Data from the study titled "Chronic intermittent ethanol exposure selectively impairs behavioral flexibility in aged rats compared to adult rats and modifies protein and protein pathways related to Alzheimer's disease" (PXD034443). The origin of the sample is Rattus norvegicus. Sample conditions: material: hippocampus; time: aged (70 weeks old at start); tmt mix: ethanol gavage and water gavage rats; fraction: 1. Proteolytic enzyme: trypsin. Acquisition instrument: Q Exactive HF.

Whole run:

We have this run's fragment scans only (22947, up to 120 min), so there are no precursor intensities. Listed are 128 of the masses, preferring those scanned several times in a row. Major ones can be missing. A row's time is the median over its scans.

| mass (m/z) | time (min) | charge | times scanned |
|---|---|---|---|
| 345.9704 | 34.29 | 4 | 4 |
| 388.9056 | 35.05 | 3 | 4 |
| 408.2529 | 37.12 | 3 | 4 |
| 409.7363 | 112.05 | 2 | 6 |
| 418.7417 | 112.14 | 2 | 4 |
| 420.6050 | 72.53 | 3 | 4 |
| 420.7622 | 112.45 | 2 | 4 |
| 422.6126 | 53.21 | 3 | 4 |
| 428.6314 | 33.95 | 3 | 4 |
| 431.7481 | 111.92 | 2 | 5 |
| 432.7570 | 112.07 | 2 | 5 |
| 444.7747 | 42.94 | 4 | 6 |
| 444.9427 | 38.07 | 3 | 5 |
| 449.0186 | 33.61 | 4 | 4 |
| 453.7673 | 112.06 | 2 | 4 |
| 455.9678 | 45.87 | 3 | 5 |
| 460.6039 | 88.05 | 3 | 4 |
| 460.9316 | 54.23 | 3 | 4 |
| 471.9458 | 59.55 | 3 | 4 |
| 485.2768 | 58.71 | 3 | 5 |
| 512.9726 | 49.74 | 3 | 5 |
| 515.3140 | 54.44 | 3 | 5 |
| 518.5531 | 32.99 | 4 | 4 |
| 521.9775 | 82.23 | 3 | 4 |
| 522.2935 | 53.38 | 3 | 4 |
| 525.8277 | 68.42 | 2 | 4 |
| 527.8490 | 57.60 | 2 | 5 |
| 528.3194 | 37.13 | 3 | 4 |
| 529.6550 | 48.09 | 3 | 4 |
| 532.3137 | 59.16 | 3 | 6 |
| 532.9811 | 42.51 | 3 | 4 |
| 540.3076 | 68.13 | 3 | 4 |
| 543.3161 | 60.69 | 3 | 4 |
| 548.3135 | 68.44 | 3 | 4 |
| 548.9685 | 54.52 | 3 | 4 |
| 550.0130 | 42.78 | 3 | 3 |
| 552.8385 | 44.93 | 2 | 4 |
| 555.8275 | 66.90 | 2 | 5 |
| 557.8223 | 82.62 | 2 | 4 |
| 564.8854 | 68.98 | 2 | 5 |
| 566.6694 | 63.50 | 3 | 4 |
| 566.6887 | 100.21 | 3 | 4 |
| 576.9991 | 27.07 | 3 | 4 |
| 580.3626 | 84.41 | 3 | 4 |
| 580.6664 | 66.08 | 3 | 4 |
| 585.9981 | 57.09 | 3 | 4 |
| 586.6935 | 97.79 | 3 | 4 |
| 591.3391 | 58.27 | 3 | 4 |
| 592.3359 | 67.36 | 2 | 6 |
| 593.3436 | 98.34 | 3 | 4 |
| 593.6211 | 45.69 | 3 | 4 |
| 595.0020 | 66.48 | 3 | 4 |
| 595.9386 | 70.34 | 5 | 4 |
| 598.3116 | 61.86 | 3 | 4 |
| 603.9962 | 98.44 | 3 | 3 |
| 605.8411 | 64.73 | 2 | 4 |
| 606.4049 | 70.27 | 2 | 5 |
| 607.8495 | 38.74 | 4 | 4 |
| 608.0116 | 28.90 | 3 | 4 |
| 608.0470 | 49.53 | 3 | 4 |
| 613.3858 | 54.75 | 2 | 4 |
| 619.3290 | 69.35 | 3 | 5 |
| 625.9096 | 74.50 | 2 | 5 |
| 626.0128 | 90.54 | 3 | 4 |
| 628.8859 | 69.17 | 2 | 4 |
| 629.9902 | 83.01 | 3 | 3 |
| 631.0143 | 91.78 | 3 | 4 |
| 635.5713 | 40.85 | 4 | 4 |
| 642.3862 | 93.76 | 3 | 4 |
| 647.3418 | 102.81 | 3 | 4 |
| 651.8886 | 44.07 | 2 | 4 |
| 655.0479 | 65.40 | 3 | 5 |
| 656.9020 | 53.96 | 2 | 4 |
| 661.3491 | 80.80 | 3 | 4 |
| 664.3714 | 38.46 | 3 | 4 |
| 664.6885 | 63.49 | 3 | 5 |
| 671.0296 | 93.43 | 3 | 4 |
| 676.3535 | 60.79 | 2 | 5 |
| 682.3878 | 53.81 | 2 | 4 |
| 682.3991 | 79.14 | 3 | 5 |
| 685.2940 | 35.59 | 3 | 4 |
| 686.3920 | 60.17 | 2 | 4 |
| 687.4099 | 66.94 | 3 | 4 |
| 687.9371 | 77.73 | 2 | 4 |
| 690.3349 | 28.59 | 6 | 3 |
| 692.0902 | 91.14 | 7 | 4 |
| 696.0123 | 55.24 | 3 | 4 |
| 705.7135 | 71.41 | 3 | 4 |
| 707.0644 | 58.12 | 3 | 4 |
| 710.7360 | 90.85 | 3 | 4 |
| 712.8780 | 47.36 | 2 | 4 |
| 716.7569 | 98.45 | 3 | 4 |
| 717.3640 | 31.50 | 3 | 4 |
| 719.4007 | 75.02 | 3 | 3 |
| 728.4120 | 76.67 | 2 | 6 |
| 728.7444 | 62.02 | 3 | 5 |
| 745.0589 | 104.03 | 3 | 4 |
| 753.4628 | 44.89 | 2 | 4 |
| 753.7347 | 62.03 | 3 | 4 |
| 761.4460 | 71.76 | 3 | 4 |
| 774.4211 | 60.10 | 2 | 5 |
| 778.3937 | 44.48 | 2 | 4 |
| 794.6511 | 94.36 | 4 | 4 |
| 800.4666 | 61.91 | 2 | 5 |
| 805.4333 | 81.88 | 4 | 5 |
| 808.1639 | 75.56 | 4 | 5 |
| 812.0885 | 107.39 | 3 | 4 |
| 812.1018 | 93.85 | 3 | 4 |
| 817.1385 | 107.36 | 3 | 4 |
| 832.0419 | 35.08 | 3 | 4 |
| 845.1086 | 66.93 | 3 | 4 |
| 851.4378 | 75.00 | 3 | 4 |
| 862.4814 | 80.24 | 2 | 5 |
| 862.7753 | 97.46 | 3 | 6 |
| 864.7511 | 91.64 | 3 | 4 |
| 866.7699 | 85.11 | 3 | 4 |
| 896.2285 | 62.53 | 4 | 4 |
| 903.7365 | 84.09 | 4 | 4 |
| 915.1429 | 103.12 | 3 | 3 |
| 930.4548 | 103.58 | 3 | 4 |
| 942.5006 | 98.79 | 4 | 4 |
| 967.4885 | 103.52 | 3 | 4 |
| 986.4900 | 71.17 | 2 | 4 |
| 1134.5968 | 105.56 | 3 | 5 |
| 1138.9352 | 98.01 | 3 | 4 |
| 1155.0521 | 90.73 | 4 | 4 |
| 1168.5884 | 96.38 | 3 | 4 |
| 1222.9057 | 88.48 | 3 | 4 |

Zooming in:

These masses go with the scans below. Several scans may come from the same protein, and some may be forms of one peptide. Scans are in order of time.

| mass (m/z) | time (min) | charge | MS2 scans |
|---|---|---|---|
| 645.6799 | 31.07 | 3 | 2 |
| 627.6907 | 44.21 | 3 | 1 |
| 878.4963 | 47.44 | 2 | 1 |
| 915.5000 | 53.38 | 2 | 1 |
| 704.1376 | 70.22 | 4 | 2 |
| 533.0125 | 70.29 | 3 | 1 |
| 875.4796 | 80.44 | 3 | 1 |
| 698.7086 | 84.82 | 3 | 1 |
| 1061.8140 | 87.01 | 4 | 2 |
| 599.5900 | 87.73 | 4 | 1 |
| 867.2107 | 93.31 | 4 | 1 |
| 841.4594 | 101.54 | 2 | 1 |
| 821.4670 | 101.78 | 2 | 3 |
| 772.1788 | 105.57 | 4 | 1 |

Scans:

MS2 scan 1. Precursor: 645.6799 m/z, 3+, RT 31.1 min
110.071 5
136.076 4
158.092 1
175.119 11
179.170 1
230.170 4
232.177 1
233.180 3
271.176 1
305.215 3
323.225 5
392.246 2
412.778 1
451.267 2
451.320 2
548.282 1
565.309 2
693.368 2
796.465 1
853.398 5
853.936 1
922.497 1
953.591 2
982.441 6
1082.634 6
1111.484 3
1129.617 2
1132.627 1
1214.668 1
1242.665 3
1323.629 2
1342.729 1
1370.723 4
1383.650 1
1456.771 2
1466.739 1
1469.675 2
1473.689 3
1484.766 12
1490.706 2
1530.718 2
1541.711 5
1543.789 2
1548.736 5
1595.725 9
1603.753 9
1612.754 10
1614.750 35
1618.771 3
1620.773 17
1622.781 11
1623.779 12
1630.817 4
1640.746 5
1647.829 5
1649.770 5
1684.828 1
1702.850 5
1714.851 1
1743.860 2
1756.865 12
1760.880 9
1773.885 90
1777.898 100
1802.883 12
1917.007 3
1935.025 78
Annotation:
* 1935.025 = p
* 1484.766 = b7
* 175.119 = y1
* 1082.634 = b4
* 982.441 = y7
* 853.398 = y6
* 1647.829 = b8
* 1630.817 = b8-NH3
* 1370.723 = b6
* 136.076 = immonium Y
* 1242.665 = b5
* 1111.484 = y8
* 305.215 = cleaved tag
* 1543.789 = y9
* 953.591 = b3
* 693.368 = y5
* 1456.771 = a7
* 565.309 = y4
* 392.246 = b1
* 451.267 = y3
* 548.282 = y4-NH3
* 412.778 = b2++
* 158.092 = y1-NH3
* 271.176 = y2-NH3
* 1214.668 = a5
* 1342.729 = a6
Sequences that fit:
#1 [+304.2071]-SK[+304.2071]EEC[+57.0215]QNYIR	firm, 99%

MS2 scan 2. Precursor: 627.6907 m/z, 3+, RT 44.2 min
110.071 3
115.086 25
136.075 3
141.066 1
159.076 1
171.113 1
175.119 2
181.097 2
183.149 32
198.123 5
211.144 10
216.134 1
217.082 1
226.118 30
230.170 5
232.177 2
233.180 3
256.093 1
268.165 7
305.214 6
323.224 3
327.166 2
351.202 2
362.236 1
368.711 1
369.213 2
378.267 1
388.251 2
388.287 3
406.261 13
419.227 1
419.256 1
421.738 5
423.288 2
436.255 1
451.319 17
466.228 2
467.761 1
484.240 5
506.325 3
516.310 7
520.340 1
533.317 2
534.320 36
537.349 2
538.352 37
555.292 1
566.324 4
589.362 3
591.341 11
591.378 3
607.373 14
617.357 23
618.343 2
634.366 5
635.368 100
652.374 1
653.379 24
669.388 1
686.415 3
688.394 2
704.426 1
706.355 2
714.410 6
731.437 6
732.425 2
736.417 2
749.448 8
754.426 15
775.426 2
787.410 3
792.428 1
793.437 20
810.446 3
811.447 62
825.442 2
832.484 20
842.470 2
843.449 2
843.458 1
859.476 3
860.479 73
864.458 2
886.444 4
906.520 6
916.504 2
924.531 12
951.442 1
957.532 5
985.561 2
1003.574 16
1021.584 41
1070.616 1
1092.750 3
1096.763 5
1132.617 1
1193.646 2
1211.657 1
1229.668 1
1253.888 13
Annotation:
* 635.368 = b3
* 860.479 = b5
* 811.447 = y5
* 1021.584 = y7
* 538.352 = y2
* 534.320 = b2
* 183.149 = PL-CO internal
* 226.118 = PQ internal
* 653.379 = y3
* 617.357 = b3-H2O
* 832.484 = a5
* 793.437 = y5-H2O
* 451.319 = y1
* 1003.574 = y7-H2O
* 754.426 = y4
* 607.373 = a3
* 406.261 = b1
* 924.531 = y6
* 211.144 = PL internal
* 268.165 = PLG internal
* 516.310 = b2-H2O
* 906.520 = y6-H2O
* 714.410 = b4-H2O
* 305.214 = cleaved tag
* 957.532 = b6
* 198.123 = PQ-CO internal
* 484.240 = PLGTD internal
* 566.324 = y8-H2O++
* 506.325 = a2
* 842.470 = b5-H2O
* 369.213 = PLGT internal
* 843.449 = b5-NH3
* 618.343 = b3-NH3
* 732.425 = b4
* 327.166 = QTP internal
* 736.417 = y4-H2O
* 159.076 = GT internal
* 1229.668 = y9-NH3
* 1211.657 = b9-NH3
* 1132.617 = y8-NH3
* 368.711 = y4-H2O++
* 141.066 = GT-H2O internal
* 1070.616 = b7
* 217.082 = TD internal
* 520.340 = y2-H2O
* 378.267 = a1
* 436.255 = PQPL internal
* 704.426 = a4
* 171.113 = LG internal
Sequences that fit:
#1 [+304.2071]-TQTPQPLGTDSK[+304.2071]	firm, 99%

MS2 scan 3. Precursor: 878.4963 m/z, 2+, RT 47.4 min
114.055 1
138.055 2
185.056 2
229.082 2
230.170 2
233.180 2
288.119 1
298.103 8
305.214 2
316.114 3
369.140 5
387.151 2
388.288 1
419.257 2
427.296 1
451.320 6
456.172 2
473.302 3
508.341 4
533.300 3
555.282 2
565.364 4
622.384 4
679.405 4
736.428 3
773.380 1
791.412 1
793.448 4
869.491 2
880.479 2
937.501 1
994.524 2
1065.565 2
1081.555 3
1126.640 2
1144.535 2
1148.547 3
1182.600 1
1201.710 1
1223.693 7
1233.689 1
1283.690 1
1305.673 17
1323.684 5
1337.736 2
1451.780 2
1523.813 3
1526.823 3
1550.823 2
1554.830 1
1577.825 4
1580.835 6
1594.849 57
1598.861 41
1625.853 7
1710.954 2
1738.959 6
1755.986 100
Annotation:
* 1755.986 = p
* 1305.673 = b9
* 1223.693 = y8
* 451.320 = y1
* 533.300 = b2
* 305.214 = cleaved tag
* 1337.736 = y9
* 419.257 = b1
* 1126.640 = y7
* 869.491 = p-H2O++
Sequences that fit:
#1 [+304.2071]-NNPPTIVQDK[+304.2071] and a sodium ion in place of a proton (+21.982 Da), position not fixed by the fragments	tentative, 40%
#2 other	tentative, 60%

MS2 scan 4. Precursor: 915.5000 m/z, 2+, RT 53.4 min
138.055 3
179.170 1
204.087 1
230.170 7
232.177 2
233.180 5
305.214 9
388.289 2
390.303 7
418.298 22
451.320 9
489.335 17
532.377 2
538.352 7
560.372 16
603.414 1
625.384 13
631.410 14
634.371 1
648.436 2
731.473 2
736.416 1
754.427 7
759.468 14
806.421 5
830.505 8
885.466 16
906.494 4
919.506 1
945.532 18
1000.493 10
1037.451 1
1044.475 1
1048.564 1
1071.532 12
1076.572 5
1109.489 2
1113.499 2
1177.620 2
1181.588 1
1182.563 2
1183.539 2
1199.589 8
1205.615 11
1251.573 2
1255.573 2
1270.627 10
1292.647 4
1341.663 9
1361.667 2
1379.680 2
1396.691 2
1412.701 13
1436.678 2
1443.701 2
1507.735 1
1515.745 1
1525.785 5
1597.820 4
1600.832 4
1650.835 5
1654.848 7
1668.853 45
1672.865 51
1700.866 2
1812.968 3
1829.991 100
Annotation:
* 1829.991 = p
* 418.298 = b1
* 945.532 = b7
* 489.335 = b2
* 885.466 = y5
* 560.372 = b3
* 631.410 = b4
* 759.468 = b5
* 625.384 = y3
* 1412.701 = y11
* 1071.532 = y7
* 1205.615 = b9
* 1270.627 = y9
* 1000.493 = y6
* 1341.663 = y10
* 305.214 = cleaved tag
* 451.320 = y1
* 1199.589 = y8
* 830.505 = b6
* 538.352 = y2
* 754.427 = y4
* 390.303 = a1
* 1076.572 = b8
* 1292.647 = b10
* 906.494 = p-H2O++
* 1379.680 = b11
* 1361.667 = b11-H2O
* 1182.563 = y8-NH3
* 731.473 = a5
* 532.377 = a3
* 1177.620 = a9
* 603.414 = a4
* 736.416 = y4-H2O
* 1181.588 = y8-H2O
Sequences that fit:
#1 [+304.2071]-LAAAQADMESSK[+304.2071]	firm, 99%

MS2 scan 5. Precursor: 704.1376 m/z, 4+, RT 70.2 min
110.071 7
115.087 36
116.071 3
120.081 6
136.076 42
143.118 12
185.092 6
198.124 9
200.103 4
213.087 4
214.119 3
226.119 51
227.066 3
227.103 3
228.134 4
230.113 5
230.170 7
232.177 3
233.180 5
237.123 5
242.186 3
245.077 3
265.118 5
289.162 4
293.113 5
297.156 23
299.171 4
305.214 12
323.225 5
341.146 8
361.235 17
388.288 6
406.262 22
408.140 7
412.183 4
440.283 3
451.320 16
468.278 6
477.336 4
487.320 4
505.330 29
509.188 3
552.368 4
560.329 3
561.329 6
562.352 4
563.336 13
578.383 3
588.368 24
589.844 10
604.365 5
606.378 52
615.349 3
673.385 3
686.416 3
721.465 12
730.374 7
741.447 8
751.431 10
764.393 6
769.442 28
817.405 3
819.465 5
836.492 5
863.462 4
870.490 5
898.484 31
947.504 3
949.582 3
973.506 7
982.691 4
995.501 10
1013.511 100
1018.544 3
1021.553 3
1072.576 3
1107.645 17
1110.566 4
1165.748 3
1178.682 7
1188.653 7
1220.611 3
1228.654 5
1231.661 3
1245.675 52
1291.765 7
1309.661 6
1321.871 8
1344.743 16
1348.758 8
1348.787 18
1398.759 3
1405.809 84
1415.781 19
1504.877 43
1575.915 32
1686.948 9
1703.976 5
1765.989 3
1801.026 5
Annotation:
* 1013.511 = b6
* 1405.809 = y11
* 606.378 = b3
* 226.119 = PQ internal
* 1504.877 = y12
* 136.076 = immonium Y
* 1575.915 = y13
* 898.484 = b5
* 505.330 = b2
* 769.442 = b4
* 588.368 = b3-H2O
* 297.156 = PQA internal
* 406.262 = b1
* 1348.787 = y10
* 361.235 = y3++
* 1107.645 = y7
* 451.320 = y1
* 305.214 = cleaved tag
* 721.465 = y3
* 589.844 = y8++
* 995.501 = b6-H2O
* 751.431 = b4-H2O
* 198.124 = PQ-CO internal
* 1686.948 = y14-NH3
* 341.146 = DPQ internal
* 741.447 = a4
* 1178.682 = y8
* 1291.765 = y9
* 408.140 = YED internal
* 1309.661 = b9
* 185.092 = DP-CO internal
* 1703.976 = y14
* 819.465 = y4-NH3
* 1801.026 = y15
* 237.123 = TY-CO internal
* 230.113 = ASA internal
* 265.118 = TY internal
* 870.490 = a5
* 836.492 = y4
* 293.113 = YE internal
* 487.320 = b2-H2O
* 477.336 = a2
* 1110.566 = b7
* 228.134 = AVG internal
* 213.087 = DP internal
* 299.171 = QAV internal
* 200.103 = QA internal
* 412.183 = DPQA internal
* 227.066 = ED-H2O internal
* 578.383 = a3
* 1220.611 = b8-H2O
* 214.119 = VGG internal
* 949.582 = y5
* 509.188 = TYED internal
* 245.077 = ED internal
Sequences that fit:
#1 [+304.2071]-TVTYEDPQAVGGLASALDNRK[+304.2071]	firm, 99%

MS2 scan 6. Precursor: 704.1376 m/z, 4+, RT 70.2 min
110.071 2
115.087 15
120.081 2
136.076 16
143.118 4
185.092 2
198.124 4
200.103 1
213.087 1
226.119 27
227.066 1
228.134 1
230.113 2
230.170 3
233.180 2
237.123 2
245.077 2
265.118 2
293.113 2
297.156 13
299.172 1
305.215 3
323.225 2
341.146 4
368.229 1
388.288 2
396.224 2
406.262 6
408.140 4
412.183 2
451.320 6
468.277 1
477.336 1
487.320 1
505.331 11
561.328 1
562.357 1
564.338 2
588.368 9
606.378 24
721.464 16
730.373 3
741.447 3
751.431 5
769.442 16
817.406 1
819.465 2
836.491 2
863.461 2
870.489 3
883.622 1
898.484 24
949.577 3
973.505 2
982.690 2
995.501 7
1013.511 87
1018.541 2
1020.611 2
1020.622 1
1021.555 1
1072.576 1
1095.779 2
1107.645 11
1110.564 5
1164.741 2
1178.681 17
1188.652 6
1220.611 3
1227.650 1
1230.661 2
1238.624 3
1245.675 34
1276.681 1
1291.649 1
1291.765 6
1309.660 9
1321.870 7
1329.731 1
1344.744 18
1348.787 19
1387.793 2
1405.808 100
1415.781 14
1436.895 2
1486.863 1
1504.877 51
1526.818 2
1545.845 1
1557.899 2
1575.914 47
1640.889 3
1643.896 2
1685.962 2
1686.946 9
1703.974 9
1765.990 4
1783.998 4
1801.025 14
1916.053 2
The same precursor as scan 5 and at about the same time. The peaks in common include scan 5's y8, y9, y10, y11, y12, y13, y14 and y15.
Annotation:
* 1405.808 = y11
* 1013.511 = b6
* 1504.877 = y12
* 1575.914 = y13
* 226.119 = PQ internal
* 606.378 = b3
* 898.484 = b5
* 1348.787 = y10
* 1178.681 = y8
* 769.442 = b4
* 136.076 = immonium Y
* 721.464 = y3
* 1801.025 = y15
* 297.156 = PQA internal
* 505.331 = b2
* 1107.645 = y7
* 1309.660 = b9
* 1686.946 = y14-NH3
* 1703.974 = y14
* 588.368 = b3-H2O
* 995.501 = b6-H2O
* 1291.765 = y9
* 406.262 = b1
* 451.320 = y1
* 751.431 = b4-H2O
* 1110.564 = b7
* 1783.998 = y15-NH3
* 408.140 = YED internal
* 341.146 = DPQ internal
* 198.124 = PQ-CO internal
* 305.215 = cleaved tag
* 741.447 = a4
* 870.489 = a5
* 949.577 = y5
* 1220.611 = b8-H2O
* 1238.624 = b8
* 230.113 = ASA internal
* 836.491 = y4
* 396.224 = PQAV internal
* 293.113 = YE internal
* 412.183 = DPQA internal
* 1387.793 = y11-H2O
* 819.465 = y4-NH3
* 265.118 = TY internal
* 185.092 = DP-CO internal
* 245.077 = ED internal
* 237.123 = TY-CO internal
* 1685.962 = y14-H2O
* 1916.053 = y16
* 1557.899 = y13-H2O
* 1020.611 = y6
* 213.087 = DP internal
* 299.172 = QAV internal
* 1291.649 = b9-H2O
* 1486.863 = y12-H2O
* 228.134 = AVG internal
* 227.066 = ED-H2O internal
* 487.320 = b2-H2O
* 477.336 = a2
* 200.103 = QA internal
Sequences that fit:
#1 [+304.2071]-TVTYEDPQAVGGLASALDNRK[+304.2071]	firm, 99%

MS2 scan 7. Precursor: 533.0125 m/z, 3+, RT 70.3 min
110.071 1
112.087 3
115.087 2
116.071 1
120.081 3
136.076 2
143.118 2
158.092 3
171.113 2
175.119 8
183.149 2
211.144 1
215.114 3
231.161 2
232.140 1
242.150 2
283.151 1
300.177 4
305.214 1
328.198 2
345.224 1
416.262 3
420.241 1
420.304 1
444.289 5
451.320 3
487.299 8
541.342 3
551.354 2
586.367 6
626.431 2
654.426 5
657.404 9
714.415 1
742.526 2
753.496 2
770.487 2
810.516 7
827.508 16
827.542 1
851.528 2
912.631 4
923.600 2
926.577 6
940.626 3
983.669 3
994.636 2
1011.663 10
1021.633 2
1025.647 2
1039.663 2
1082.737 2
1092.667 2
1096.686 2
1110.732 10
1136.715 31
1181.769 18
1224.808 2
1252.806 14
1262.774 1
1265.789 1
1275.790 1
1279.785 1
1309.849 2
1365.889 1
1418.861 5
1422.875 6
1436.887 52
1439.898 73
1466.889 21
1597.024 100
Annotation:
* 1597.024 = p
* 1136.715 = y12
* 1181.769 = b9
* 827.508 = y9
* 1252.806 = b10
* 1011.663 = b7
* 1110.732 = b8
* 657.404 = y7
* 487.299 = y5
* 175.119 = y1
* 810.516 = b5-NH3
* 926.577 = y10
* 586.367 = y6
* 654.426 = b3-NH3
* 912.631 = a6
* 158.092 = y1-NH3
* 940.626 = b6
* 215.114 = y2-NH3
* 541.342 = b2-NH3
* 983.669 = a7
* 416.262 = y4
* 112.087 = immonium R-NH3
* 770.487 = y8
* 753.496 = b4-NH3
* 1082.737 = a8
* 923.600 = b6-NH3
* 328.198 = y3-NH3
* 551.354 = PLVGLA internal
* 231.161 = b1++
* 242.150 = GLA internal
* 1039.663 = y11
* 1224.808 = a10
* 994.636 = b7-NH3
* 1365.889 = b11
* 345.224 = y3
* 305.214 = cleaved tag
* 827.542 = b5
* 232.140 = y2
Sequences that fit:
#1 [+304.2071]-RPLVGLAVAALGR	firm, 99%

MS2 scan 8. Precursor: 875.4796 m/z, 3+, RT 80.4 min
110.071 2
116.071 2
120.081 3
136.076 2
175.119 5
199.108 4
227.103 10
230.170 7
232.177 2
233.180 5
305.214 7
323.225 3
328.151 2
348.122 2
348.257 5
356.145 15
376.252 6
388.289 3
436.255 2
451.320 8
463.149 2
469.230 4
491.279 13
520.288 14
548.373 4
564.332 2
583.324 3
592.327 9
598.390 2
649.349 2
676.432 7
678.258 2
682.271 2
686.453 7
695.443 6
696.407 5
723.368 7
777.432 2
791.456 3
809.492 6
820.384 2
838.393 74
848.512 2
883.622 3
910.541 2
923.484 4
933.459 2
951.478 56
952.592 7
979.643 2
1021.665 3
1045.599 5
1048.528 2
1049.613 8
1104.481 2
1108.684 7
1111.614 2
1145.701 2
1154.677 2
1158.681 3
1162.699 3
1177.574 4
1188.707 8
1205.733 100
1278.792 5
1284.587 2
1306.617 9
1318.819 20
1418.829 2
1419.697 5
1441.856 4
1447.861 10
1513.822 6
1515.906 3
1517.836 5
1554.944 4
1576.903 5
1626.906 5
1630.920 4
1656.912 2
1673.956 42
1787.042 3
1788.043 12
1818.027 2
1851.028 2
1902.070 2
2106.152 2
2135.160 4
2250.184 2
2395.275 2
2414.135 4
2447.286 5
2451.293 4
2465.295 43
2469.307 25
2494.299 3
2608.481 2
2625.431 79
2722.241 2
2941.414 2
Annotation:
* 1205.733 = y8
* 838.393 = b5
* 951.478 = b6
* 1673.956 = y12
* 1318.819 = y9
* 356.145 = PEE internal
* 520.288 = y4
* 491.279 = b2
* 227.103 = PE internal
* 1447.861 = y10
* 592.327 = b3
* 1306.617 = b9
* 1188.707 = y8-NH3
* 723.368 = b4
* 952.592 = y5
* 686.453 = PGVK[+304.2071] internal
* 305.214 = cleaved tag
* 1108.684 = y7
* 376.252 = b1
* 348.257 = a1
* 175.119 = y1
* 1576.903 = y11
* 1419.697 = b10
* 923.484 = a6
* 469.230 = LPEE internal
* 1177.574 = b8
* 199.108 = PE-CO internal
* 120.081 = immonium F
* 1787.042 = y13
* 1048.528 = b7
* 933.459 = b6-H2O
* 348.122 = DTM internal
* 820.384 = b5-H2O
* 564.332 = a3
* 1902.070 = y14
* 463.149 = DTMD internal
Sequences that fit:
#1 [+304.2071]-ADTMDLPEELPGVK[+304.2071]PFTR	firm, 99%

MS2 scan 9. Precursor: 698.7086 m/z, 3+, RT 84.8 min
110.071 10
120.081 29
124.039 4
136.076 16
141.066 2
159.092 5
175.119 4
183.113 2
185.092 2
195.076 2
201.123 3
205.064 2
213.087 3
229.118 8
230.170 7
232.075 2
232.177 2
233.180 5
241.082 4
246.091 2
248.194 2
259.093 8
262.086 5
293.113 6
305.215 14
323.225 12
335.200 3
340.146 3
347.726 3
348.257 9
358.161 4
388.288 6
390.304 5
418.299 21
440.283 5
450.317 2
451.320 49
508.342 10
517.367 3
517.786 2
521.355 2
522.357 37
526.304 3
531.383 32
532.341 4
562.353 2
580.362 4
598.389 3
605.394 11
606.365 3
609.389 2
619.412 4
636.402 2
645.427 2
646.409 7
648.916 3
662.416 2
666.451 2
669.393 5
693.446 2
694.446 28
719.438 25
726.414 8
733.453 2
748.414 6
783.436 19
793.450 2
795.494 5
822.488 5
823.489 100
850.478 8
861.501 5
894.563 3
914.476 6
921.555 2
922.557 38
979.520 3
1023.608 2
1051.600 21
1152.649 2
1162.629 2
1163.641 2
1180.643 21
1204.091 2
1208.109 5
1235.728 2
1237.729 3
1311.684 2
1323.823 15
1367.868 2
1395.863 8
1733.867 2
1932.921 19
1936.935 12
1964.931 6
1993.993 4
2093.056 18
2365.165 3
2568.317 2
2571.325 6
Annotation:
* 823.489 = b4
* 451.320 = y1
* 922.557 = b5
* 522.357 = y2
* 531.383 = b2
* 694.446 = b3
* 719.438 = y5-CH4SO
* 1051.600 = b6
* 418.299 = b1
* 1180.643 = b7
* 783.436 = y5
* 136.076 = immonium Y
* 305.215 = cleaved tag
* 605.394 = y3-CH4SO
* 850.478 = y6-CH4SO
* 229.118 = EV internal
* 726.414 = y4
* 259.093 = EE internal
* 914.476 = y6
* 293.113 = YE internal
* 795.494 = a4
* 390.304 = a1
* 669.393 = y3
* 262.086 = GGM[+15.9949] internal
* 241.082 = EE-H2O internal
* 358.161 = EVE internal
* 201.123 = EV-CO internal
* 979.520 = y7-CH4SO
* 335.200 = y3++
* 894.563 = a5
* 662.416 = y4-CH4SO
* 205.064 = GM[+15.9949] internal
* 246.091 = MGG internal
* 1152.649 = a7
* 1023.608 = a6
* 1163.641 = b7-H2O isotope
* 1311.684 = b8
* 666.451 = a3
* 1162.629 = b7-H2O
Sequences that fit:
#1 [+304.2071]-LIYEVEEMGGM[+15.9949]AK[+304.2071]	firm, 99%

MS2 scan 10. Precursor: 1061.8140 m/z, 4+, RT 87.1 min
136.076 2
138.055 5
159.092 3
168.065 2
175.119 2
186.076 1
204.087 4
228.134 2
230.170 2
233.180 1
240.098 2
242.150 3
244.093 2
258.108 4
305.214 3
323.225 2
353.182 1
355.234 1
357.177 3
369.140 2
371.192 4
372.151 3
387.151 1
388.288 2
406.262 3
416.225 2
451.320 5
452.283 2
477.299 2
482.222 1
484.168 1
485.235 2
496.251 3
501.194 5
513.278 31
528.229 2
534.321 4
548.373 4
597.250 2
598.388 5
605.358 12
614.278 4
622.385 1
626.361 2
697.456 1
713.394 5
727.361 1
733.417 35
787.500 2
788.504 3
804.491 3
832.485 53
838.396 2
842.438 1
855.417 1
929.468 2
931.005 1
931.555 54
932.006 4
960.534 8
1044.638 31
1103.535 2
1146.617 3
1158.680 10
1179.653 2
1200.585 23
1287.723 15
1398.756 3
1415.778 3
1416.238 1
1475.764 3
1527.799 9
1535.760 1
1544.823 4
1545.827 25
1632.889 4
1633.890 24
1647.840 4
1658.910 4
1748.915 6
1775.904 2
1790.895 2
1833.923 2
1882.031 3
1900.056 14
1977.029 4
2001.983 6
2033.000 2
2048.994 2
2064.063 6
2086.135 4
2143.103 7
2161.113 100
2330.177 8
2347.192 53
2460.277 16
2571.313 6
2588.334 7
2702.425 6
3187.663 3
Annotation:
* 931.555 = b7
* 832.485 = b6
* 733.417 = b5
* 513.278 = y5
* 1044.638 = b8
* 1200.585 = y12
* 1287.723 = b10
* 605.358 = b4
* 1158.680 = b9
* 1527.799 = b12-NH3
* 960.534 = PSDLDK[+304.2071] internal
* 713.394 = y7
* 501.194 = NEQE internal
* 1632.889 = y13
* 258.108 = EQ internal
* 1544.823 = b12
* 534.321 = b3
* 371.192 = QEL internal
* 242.150 = LQ internal
* 1415.778 = b11
* 305.214 = cleaved tag
* 496.251 = y5-NH3
* 357.177 = LNE internal
* 159.092 = immonium W
* 372.151 = NEQ internal
* 1882.031 = b15-NH3
* 1398.756 = b11-NH3
* 406.262 = b1
* 804.491 = a6
* 477.299 = b2
* 1103.535 = y11
* 416.225 = y4
* 240.098 = EQ-H2O internal
* 244.093 = NE internal
* 175.119 = y1
* 929.468 = y9
* 485.235 = LNEQ internal
* 228.134 = QV internal
* 528.229 = PSDLD internal
* 626.361 = y6
* 369.140 = EQE-H2O internal
* 353.182 = QEL-H2O internal
* 387.151 = EQE internal
* 355.234 = LQL internal
* 931.005 = y15++
* 842.438 = y8
Sequences that fit:
#1 [+304.2071]-TAGAQVVLNEQELQLWPSDLDK[+304.2071]PSSSESLPPGSR	firm, 99%

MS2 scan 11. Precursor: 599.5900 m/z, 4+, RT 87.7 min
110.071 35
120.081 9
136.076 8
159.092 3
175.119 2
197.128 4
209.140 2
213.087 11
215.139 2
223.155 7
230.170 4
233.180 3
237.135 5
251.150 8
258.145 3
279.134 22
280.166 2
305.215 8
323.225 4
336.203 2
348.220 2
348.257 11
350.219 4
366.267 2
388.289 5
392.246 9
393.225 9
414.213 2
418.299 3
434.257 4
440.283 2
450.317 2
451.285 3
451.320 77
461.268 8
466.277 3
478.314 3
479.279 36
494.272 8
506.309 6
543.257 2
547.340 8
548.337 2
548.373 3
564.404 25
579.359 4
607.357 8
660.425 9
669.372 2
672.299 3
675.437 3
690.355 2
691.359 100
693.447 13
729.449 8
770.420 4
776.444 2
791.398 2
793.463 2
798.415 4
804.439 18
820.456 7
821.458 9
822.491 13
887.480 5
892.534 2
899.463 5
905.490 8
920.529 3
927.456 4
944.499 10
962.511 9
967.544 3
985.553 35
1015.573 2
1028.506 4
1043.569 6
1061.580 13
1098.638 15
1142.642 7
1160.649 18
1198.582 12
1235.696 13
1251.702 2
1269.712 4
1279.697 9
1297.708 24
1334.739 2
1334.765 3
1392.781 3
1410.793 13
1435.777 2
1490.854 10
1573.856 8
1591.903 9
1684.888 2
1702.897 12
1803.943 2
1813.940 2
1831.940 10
Annotation:
* 691.359 = b4
* 451.320 = y1
* 479.279 = b2
* 110.071 = immonium H
* 985.553 = y5
* 564.404 = y2
* 1297.708 = b10
* 1160.649 = b9
* 804.439 = b5
* 1098.638 = y6
* 1061.580 = b8
* 822.491 = y4
* 1235.696 = y7
* 693.447 = y3
* 1410.793 = b11
* 1702.897 = b13
* 213.087 = PD internal
* 1831.940 = b14
* 944.499 = b7-H2O
* 1490.854 = y10
* 962.511 = b7
* 393.225 = GVVH internal
* 1279.697 = b10-H2O
* 1591.903 = y11
* 392.246 = b1
* 905.490 = b6
* 461.268 = b2-H2O
* 1573.856 = b12
* 136.076 = immonium Y
* 305.215 = cleaved tag
* 251.150 = HI internal
* 1142.642 = b9-H2O
* 223.155 = HI-CO internal
* 1043.569 = b8-H2O
* 237.135 = VH internal
* 887.480 = b6-H2O
* 350.219 = VHI internal
* 197.128 = LT-H2O internal
* 1269.712 = a10
* 967.544 = y5-H2O
* 258.145 = TGV internal
* 675.437 = y3-H2O
* 451.285 = a2
* 1334.765 = y8
* 1392.781 = b11-H2O
* 543.257 = HIYE internal
* 215.139 = LT internal
* 776.444 = a5
* 1813.940 = b14-H2O
* 414.213 = HIY internal
* 209.140 = VH-CO internal
* 336.203 = VVH internal
* 548.337 = a3
* 1684.888 = b13-H2O
* 1803.943 = a14
Sequences that fit:
#1 [+304.2071]-SSPDLTGVVHIYEELK[+304.2071]	firm, 99%

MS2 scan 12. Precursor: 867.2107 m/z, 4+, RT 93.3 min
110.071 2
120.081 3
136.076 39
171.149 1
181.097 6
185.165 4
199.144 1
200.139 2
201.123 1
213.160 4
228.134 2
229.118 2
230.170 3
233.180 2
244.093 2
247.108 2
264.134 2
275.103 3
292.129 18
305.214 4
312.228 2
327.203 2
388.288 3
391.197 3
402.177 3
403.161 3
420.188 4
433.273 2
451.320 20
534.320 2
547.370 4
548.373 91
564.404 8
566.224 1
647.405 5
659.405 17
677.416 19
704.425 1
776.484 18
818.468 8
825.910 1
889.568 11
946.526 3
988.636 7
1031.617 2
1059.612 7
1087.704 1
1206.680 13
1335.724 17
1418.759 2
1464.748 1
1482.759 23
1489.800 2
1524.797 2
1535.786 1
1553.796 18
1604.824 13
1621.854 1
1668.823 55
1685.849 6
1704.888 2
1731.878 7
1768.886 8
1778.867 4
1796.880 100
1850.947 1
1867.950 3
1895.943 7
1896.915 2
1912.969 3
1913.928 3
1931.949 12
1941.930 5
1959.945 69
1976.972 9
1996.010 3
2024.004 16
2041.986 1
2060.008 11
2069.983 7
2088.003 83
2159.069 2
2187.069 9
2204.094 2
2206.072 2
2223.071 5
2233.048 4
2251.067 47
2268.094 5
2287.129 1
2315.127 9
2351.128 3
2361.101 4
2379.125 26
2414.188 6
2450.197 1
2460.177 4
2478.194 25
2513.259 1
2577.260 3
Annotation:
* 1796.880 = b12
* 548.373 = y2
* 2088.003 = b14
* 1959.945 = b13
* 1668.823 = b11
* 2251.067 = b15
* 136.076 = immonium Y
* 2379.125 = b16
* 2478.194 = b17
* 1482.759 = b9
* 451.320 = y1
* 677.416 = y3
* 1553.796 = b10
* 292.129 = QY internal
* 776.484 = y4
* 1335.724 = b8
* 659.405 = y3-H2O
* 2024.004 = b14-CH4SO
* 1206.680 = b7
* 1604.824 = b11-CH4SO
* 1931.949 = a13
* 889.568 = y5
* 2060.008 = a14
* 2315.127 = b16-CH4SO
* 2187.069 = b15-CH4SO
* 1768.886 = a12
* 818.468 = b4
* 1059.612 = b6
* 2069.983 = b14-H2O
* 1895.943 = b13-CH4SO
* 988.636 = y6
* 2414.188 = b17-CH4SO
* 2223.071 = a15
* 1941.930 = b13-H2O
* 213.160 = VL internal
* 2233.048 = b15-H2O
* 185.165 = VL-CO internal
* 2361.101 = b16-H2O
* 2460.177 = b17-H2O
* 420.188 = QYQ internal
* 1778.867 = b12-H2O
* 305.214 = cleaved tag
* 2351.128 = a16
* 2577.260 = b18
* 120.081 = immonium F
* 391.197 = YQV internal
* 946.526 = b5
* 1418.759 = b9-CH4SO
* 228.134 = QV internal
* 264.134 = QY-CO internal
* 1031.617 = a6
* 200.139 = QV-CO internal
* 244.093 = DQ internal
* 1489.800 = b10-CH4SO
* 229.118 = LD internal
* 327.203 = QVV internal
* 312.228 = VVL internal
* 199.144 = VV internal
* 1087.704 = y7
* 171.149 = VV-CO internal
* 1535.786 = b10-H2O
* 1464.748 = b9-H2O
* 2450.197 = a17
* 2513.259 = b18-CH4SO
* 825.910 = b11-H2O++
* 201.123 = LD-CO internal
Sequences that fit:
#1 [+304.2071]-ERLDQLFEM[+15.9949]ADQYQYQVVLVEPK[+304.2071]	firm, 99%

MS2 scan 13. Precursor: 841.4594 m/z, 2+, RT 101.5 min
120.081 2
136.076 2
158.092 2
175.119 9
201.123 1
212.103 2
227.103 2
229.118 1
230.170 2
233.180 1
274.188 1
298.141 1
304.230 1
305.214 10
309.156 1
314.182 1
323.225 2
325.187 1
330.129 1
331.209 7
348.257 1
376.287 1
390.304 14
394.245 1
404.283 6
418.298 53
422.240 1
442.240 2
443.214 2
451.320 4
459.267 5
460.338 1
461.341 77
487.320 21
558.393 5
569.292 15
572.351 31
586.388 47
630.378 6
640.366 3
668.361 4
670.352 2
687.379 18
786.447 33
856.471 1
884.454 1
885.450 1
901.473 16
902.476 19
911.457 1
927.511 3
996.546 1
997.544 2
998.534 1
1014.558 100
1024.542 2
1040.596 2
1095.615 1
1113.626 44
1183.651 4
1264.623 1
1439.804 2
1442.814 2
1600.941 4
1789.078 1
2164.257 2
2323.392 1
Annotation:
* 1014.558 = y9
* 418.298 = b1
* 1113.626 = y10
* 786.447 = y7
* 572.351 = y5
* 687.379 = y6
* 901.473 = y8
* 569.292 = b2
* 390.304 = a1
* 305.214 = cleaved tag
* 175.119 = y1
* 331.209 = y3
* 459.267 = y4
* 668.361 = b3
* 640.366 = a3
* 442.240 = y4-NH3
* 443.214 = LDVD internal
* 670.352 = y6-NH3
* 158.092 = y1-NH3
* 330.129 = DVD internal
* 314.182 = y3-NH3
* 1095.615 = y10-H2O
* 1264.623 = y11
* 885.450 = y8-NH3 isotope
* 274.188 = y2
* 884.454 = y8-NH3
* 229.118 = LD internal
* 996.546 = y9-H2O
* 201.123 = LD-CO internal
Sequences that fit:
#1 [+304.2071]-IC[+47.9847]VLDVDLQGVR	good, 90%

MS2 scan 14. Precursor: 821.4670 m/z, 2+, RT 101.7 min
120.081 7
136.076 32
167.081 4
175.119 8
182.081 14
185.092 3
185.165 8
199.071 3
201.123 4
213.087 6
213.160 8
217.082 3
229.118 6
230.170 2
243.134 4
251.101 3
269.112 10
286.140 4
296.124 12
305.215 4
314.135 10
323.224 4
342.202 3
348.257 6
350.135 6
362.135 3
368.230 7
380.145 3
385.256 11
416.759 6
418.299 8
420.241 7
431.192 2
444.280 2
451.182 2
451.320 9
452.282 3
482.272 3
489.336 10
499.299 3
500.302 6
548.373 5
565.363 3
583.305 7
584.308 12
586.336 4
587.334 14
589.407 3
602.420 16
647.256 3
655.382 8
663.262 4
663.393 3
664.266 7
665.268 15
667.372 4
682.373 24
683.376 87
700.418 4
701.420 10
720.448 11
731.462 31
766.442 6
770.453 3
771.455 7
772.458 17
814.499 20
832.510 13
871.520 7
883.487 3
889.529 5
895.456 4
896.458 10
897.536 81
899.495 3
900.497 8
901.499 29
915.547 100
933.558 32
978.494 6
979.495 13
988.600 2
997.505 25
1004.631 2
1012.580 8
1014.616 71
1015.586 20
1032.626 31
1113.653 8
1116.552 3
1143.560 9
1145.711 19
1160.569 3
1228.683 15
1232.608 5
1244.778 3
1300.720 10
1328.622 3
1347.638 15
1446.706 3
Annotation:
* 915.547 = b6-H2O
* 1014.616 = b7-H2O
* 136.076 = immonium Y
* 933.558 = b6
* 731.462 = b4
* 1032.626 = b7
* 814.499 = b5-H2O
* 1145.711 = b8
* 602.420 = b3
* 182.081 = y1
* 832.510 = b5
* 489.336 = b2
* 269.112 = y2
* 418.299 = b1
* 305.215 = cleaved tag
* 342.202 = LVE internal
* 380.145 = y3-H2O
* 1244.778 = b9
* 251.101 = y2-H2O
* 1004.631 = a7
Sequences that fit:
#1 [+304.2071]-LALETTVLVESY	firm, 99%

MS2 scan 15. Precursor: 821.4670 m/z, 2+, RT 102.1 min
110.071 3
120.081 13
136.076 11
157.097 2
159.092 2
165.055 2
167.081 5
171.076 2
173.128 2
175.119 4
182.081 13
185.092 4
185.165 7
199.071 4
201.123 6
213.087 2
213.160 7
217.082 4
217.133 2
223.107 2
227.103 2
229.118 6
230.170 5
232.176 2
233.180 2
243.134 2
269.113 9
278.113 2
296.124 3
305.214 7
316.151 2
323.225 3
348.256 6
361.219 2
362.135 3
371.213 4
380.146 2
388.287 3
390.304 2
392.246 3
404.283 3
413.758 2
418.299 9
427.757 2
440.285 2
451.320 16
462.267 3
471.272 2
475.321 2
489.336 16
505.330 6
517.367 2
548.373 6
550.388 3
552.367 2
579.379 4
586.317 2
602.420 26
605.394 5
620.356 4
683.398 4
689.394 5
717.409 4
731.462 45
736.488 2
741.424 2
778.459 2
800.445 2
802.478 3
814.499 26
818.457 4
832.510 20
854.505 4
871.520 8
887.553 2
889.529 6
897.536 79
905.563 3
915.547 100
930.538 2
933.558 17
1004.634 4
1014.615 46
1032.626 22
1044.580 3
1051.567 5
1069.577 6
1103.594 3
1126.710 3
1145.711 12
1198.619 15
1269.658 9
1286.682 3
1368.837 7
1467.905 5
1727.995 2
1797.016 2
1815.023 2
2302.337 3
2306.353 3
Same precursor as scan 14 and at about the same time. Shared peaks include scan 14's b3, b4, b5, b6, b7, b8, y1 and y2.
Annotation:
* 915.547 = b6-H2O
* 1014.615 = b7-H2O
* 731.462 = b4
* 814.499 = b5-H2O
* 602.420 = b3
* 1032.626 = b7
* 832.510 = b5
* 933.558 = b6
* 489.336 = b2
* 182.081 = y1
* 1145.711 = b8
* 136.076 = immonium Y
* 418.299 = b1
* 269.113 = y2
* 305.214 = cleaved tag
* 185.165 = VL-CO internal
* 213.160 = VL internal
* 201.123 = TV internal
* 229.118 = VE internal
* 217.082 = ES internal
* 199.071 = ES-H2O internal
* 1004.634 = a7
* 905.563 = a6
* 243.134 = LE internal
* 390.304 = a1
* 380.146 = y3-H2O
* 173.128 = TV-CO internal
* 316.151 = VES internal
Sequences that fit:
#1 [+304.2071]-LALETTVLVESY	firm, 99%

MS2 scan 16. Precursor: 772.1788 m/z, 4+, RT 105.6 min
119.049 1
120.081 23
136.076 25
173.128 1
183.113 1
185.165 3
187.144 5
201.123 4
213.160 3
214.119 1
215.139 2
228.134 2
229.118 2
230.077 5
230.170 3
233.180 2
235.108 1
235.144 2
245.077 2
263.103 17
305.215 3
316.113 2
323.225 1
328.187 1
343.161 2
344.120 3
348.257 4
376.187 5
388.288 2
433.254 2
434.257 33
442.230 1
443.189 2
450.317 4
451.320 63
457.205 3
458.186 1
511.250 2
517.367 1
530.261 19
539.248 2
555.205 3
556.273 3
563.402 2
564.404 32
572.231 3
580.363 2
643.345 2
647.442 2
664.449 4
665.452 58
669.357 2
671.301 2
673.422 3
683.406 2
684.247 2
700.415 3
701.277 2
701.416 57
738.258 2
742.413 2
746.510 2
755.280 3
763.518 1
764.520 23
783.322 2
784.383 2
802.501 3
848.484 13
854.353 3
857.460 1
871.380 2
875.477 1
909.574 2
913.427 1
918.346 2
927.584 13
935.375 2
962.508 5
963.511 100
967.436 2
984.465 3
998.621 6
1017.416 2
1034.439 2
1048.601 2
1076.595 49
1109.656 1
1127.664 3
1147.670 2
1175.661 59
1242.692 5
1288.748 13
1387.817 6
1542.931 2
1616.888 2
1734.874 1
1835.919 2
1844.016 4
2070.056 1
Annotation:
* 963.511 = b6
* 451.320 = y1
* 1175.661 = b8
* 665.452 = y3
* 701.416 = b4
* 1076.595 = b7
* 434.257 = b1
* 564.404 = y2
* 136.076 = immonium Y
* 120.081 = immonium F
* 764.520 = y4
* 530.261 = PGLFD internal
* 263.103 = FD internal
* 1288.748 = b9
* 848.484 = b5
* 927.584 = y5
* 1387.817 = b10
* 998.621 = y6
* 1242.692 = y8
* 187.144 = TL-CO internal
* 376.187 = LFD internal
* 230.077 = ND internal
* 201.123 = VT internal
* 1844.016 = b14
* 185.165 = LV-CO internal
* 305.215 = cleaved tag
* 457.205 = NDNL internal
* 344.120 = NDN internal
* 213.160 = LV internal
* 673.422 = a4
* 1127.664 = y7
* 229.118 = DL internal
* 245.077 = DE internal
* 316.113 = DEA internal
* 1048.601 = a7
* 643.345 = PGLFDL internal
* 647.442 = y3-H2O
* 746.510 = y4-H2O
* 683.406 = b4-H2O
* 1616.888 = b12
* 909.574 = y5-H2O
* 1147.670 = a8
* 215.139 = TL internal
* 343.161 = DNL internal
* 228.134 = NL internal
* 443.189 = VNDN internal
* 183.113 = VT-H2O internal
* 173.128 = VT-CO internal
* 235.108 = AY internal
* 214.119 = VN internal
* 442.230 = IVND internal
* 1109.656 = y7-H2O
* 2070.056 = b16-H2O
* 328.187 = DLV internal
* 458.186 = DNLD internal
Sequences that fit:
#1 [+304.2071]-EPGLFDLVIVNDNLDEAYVTLK[+304.2071]	firm, 99%

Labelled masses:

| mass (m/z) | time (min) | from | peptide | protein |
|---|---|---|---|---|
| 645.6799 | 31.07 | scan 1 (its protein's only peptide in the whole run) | [+304.2071]-SK[+304.2071]EEC[+57.0215]QNYIR | Sema5a (rests on one peptide) |
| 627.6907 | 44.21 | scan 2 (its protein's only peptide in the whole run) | [+304.2071]-TQTPQPLGTDSK[+304.2071] | Mast1 (rests on one peptide) |
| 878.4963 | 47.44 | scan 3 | [+304.2071]-NNPPTIVQDK[+304.2071], carrying a sodium ion in place of a proton (+21.982 Da) at an undetermined site (only a guess) | Tom1l2, if the peptide is right |
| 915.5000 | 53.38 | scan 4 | [+304.2071]-LAAAQADMESSK[+304.2071] | Guk1 |
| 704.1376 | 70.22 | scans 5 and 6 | [+304.2071]-TVTYEDPQAVGGLASALDNRK[+304.2071] | Tom1l2 |
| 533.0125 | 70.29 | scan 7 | [+304.2071]-RPLVGLAVAALGR | Guk1 |
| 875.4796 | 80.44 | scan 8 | [+304.2071]-ADTMDLPEELPGVK[+304.2071]PFTR | Mmut |
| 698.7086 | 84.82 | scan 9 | [+304.2071]-LIYEVEEMGGM[+15.9949]AK[+304.2071] | Mmut |
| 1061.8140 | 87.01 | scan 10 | [+304.2071]-TAGAQVVLNEQELQLWPSDLDK[+304.2071]PSSSESLPPGSR | Cnp |
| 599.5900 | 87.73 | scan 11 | [+304.2071]-SSPDLTGVVHIYEELK[+304.2071] | Tom1l2 |
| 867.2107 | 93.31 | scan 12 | [+304.2071]-ERLDQLFEM[+15.9949]ADQYQYQVVLVEPK[+304.2071] | Cnp |
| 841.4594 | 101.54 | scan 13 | [+304.2071]-IC[+47.9847]VLDVDLQGVR | Guk1 |
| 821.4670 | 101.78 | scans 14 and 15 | [+304.2071]-LALETTVLVESY | Actr2 |
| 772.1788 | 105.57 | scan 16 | [+304.2071]-EPGLFDLVIVNDNLDEAYVTLK[+304.2071] | Guk1 |

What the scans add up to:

- Scans 4, 7, 13 and 16: 4 peptides of Guanylate kinase (Guk1, A6HEY0). These scans cover residues 4-16, 118-129 and 170-203 of its 219 residues.
- Scans 5, 6 and 11: 2 peptides of Target of myb1 like 2 membrane trafficking protein (Tom1l2, A0A8I5ZP70). These scans cover residues 130-145 and 401-421 of its 528 residues. Scan 3 may belong here too.
- Scans 8 and 9: 2 peptides of Methylmalonyl-CoA mutase, mitochondrial (Mmut, D3ZKG1). These scans cover residues 159-176 and 528-540 of its 833 residues.
- Scans 10 and 12: 2 peptides of 2',3'-cyclic-nucleotide 3'-phosphodiesterase (Cnp, P13233). These scans cover residues 128-150 and 294-327 of its 420 residues.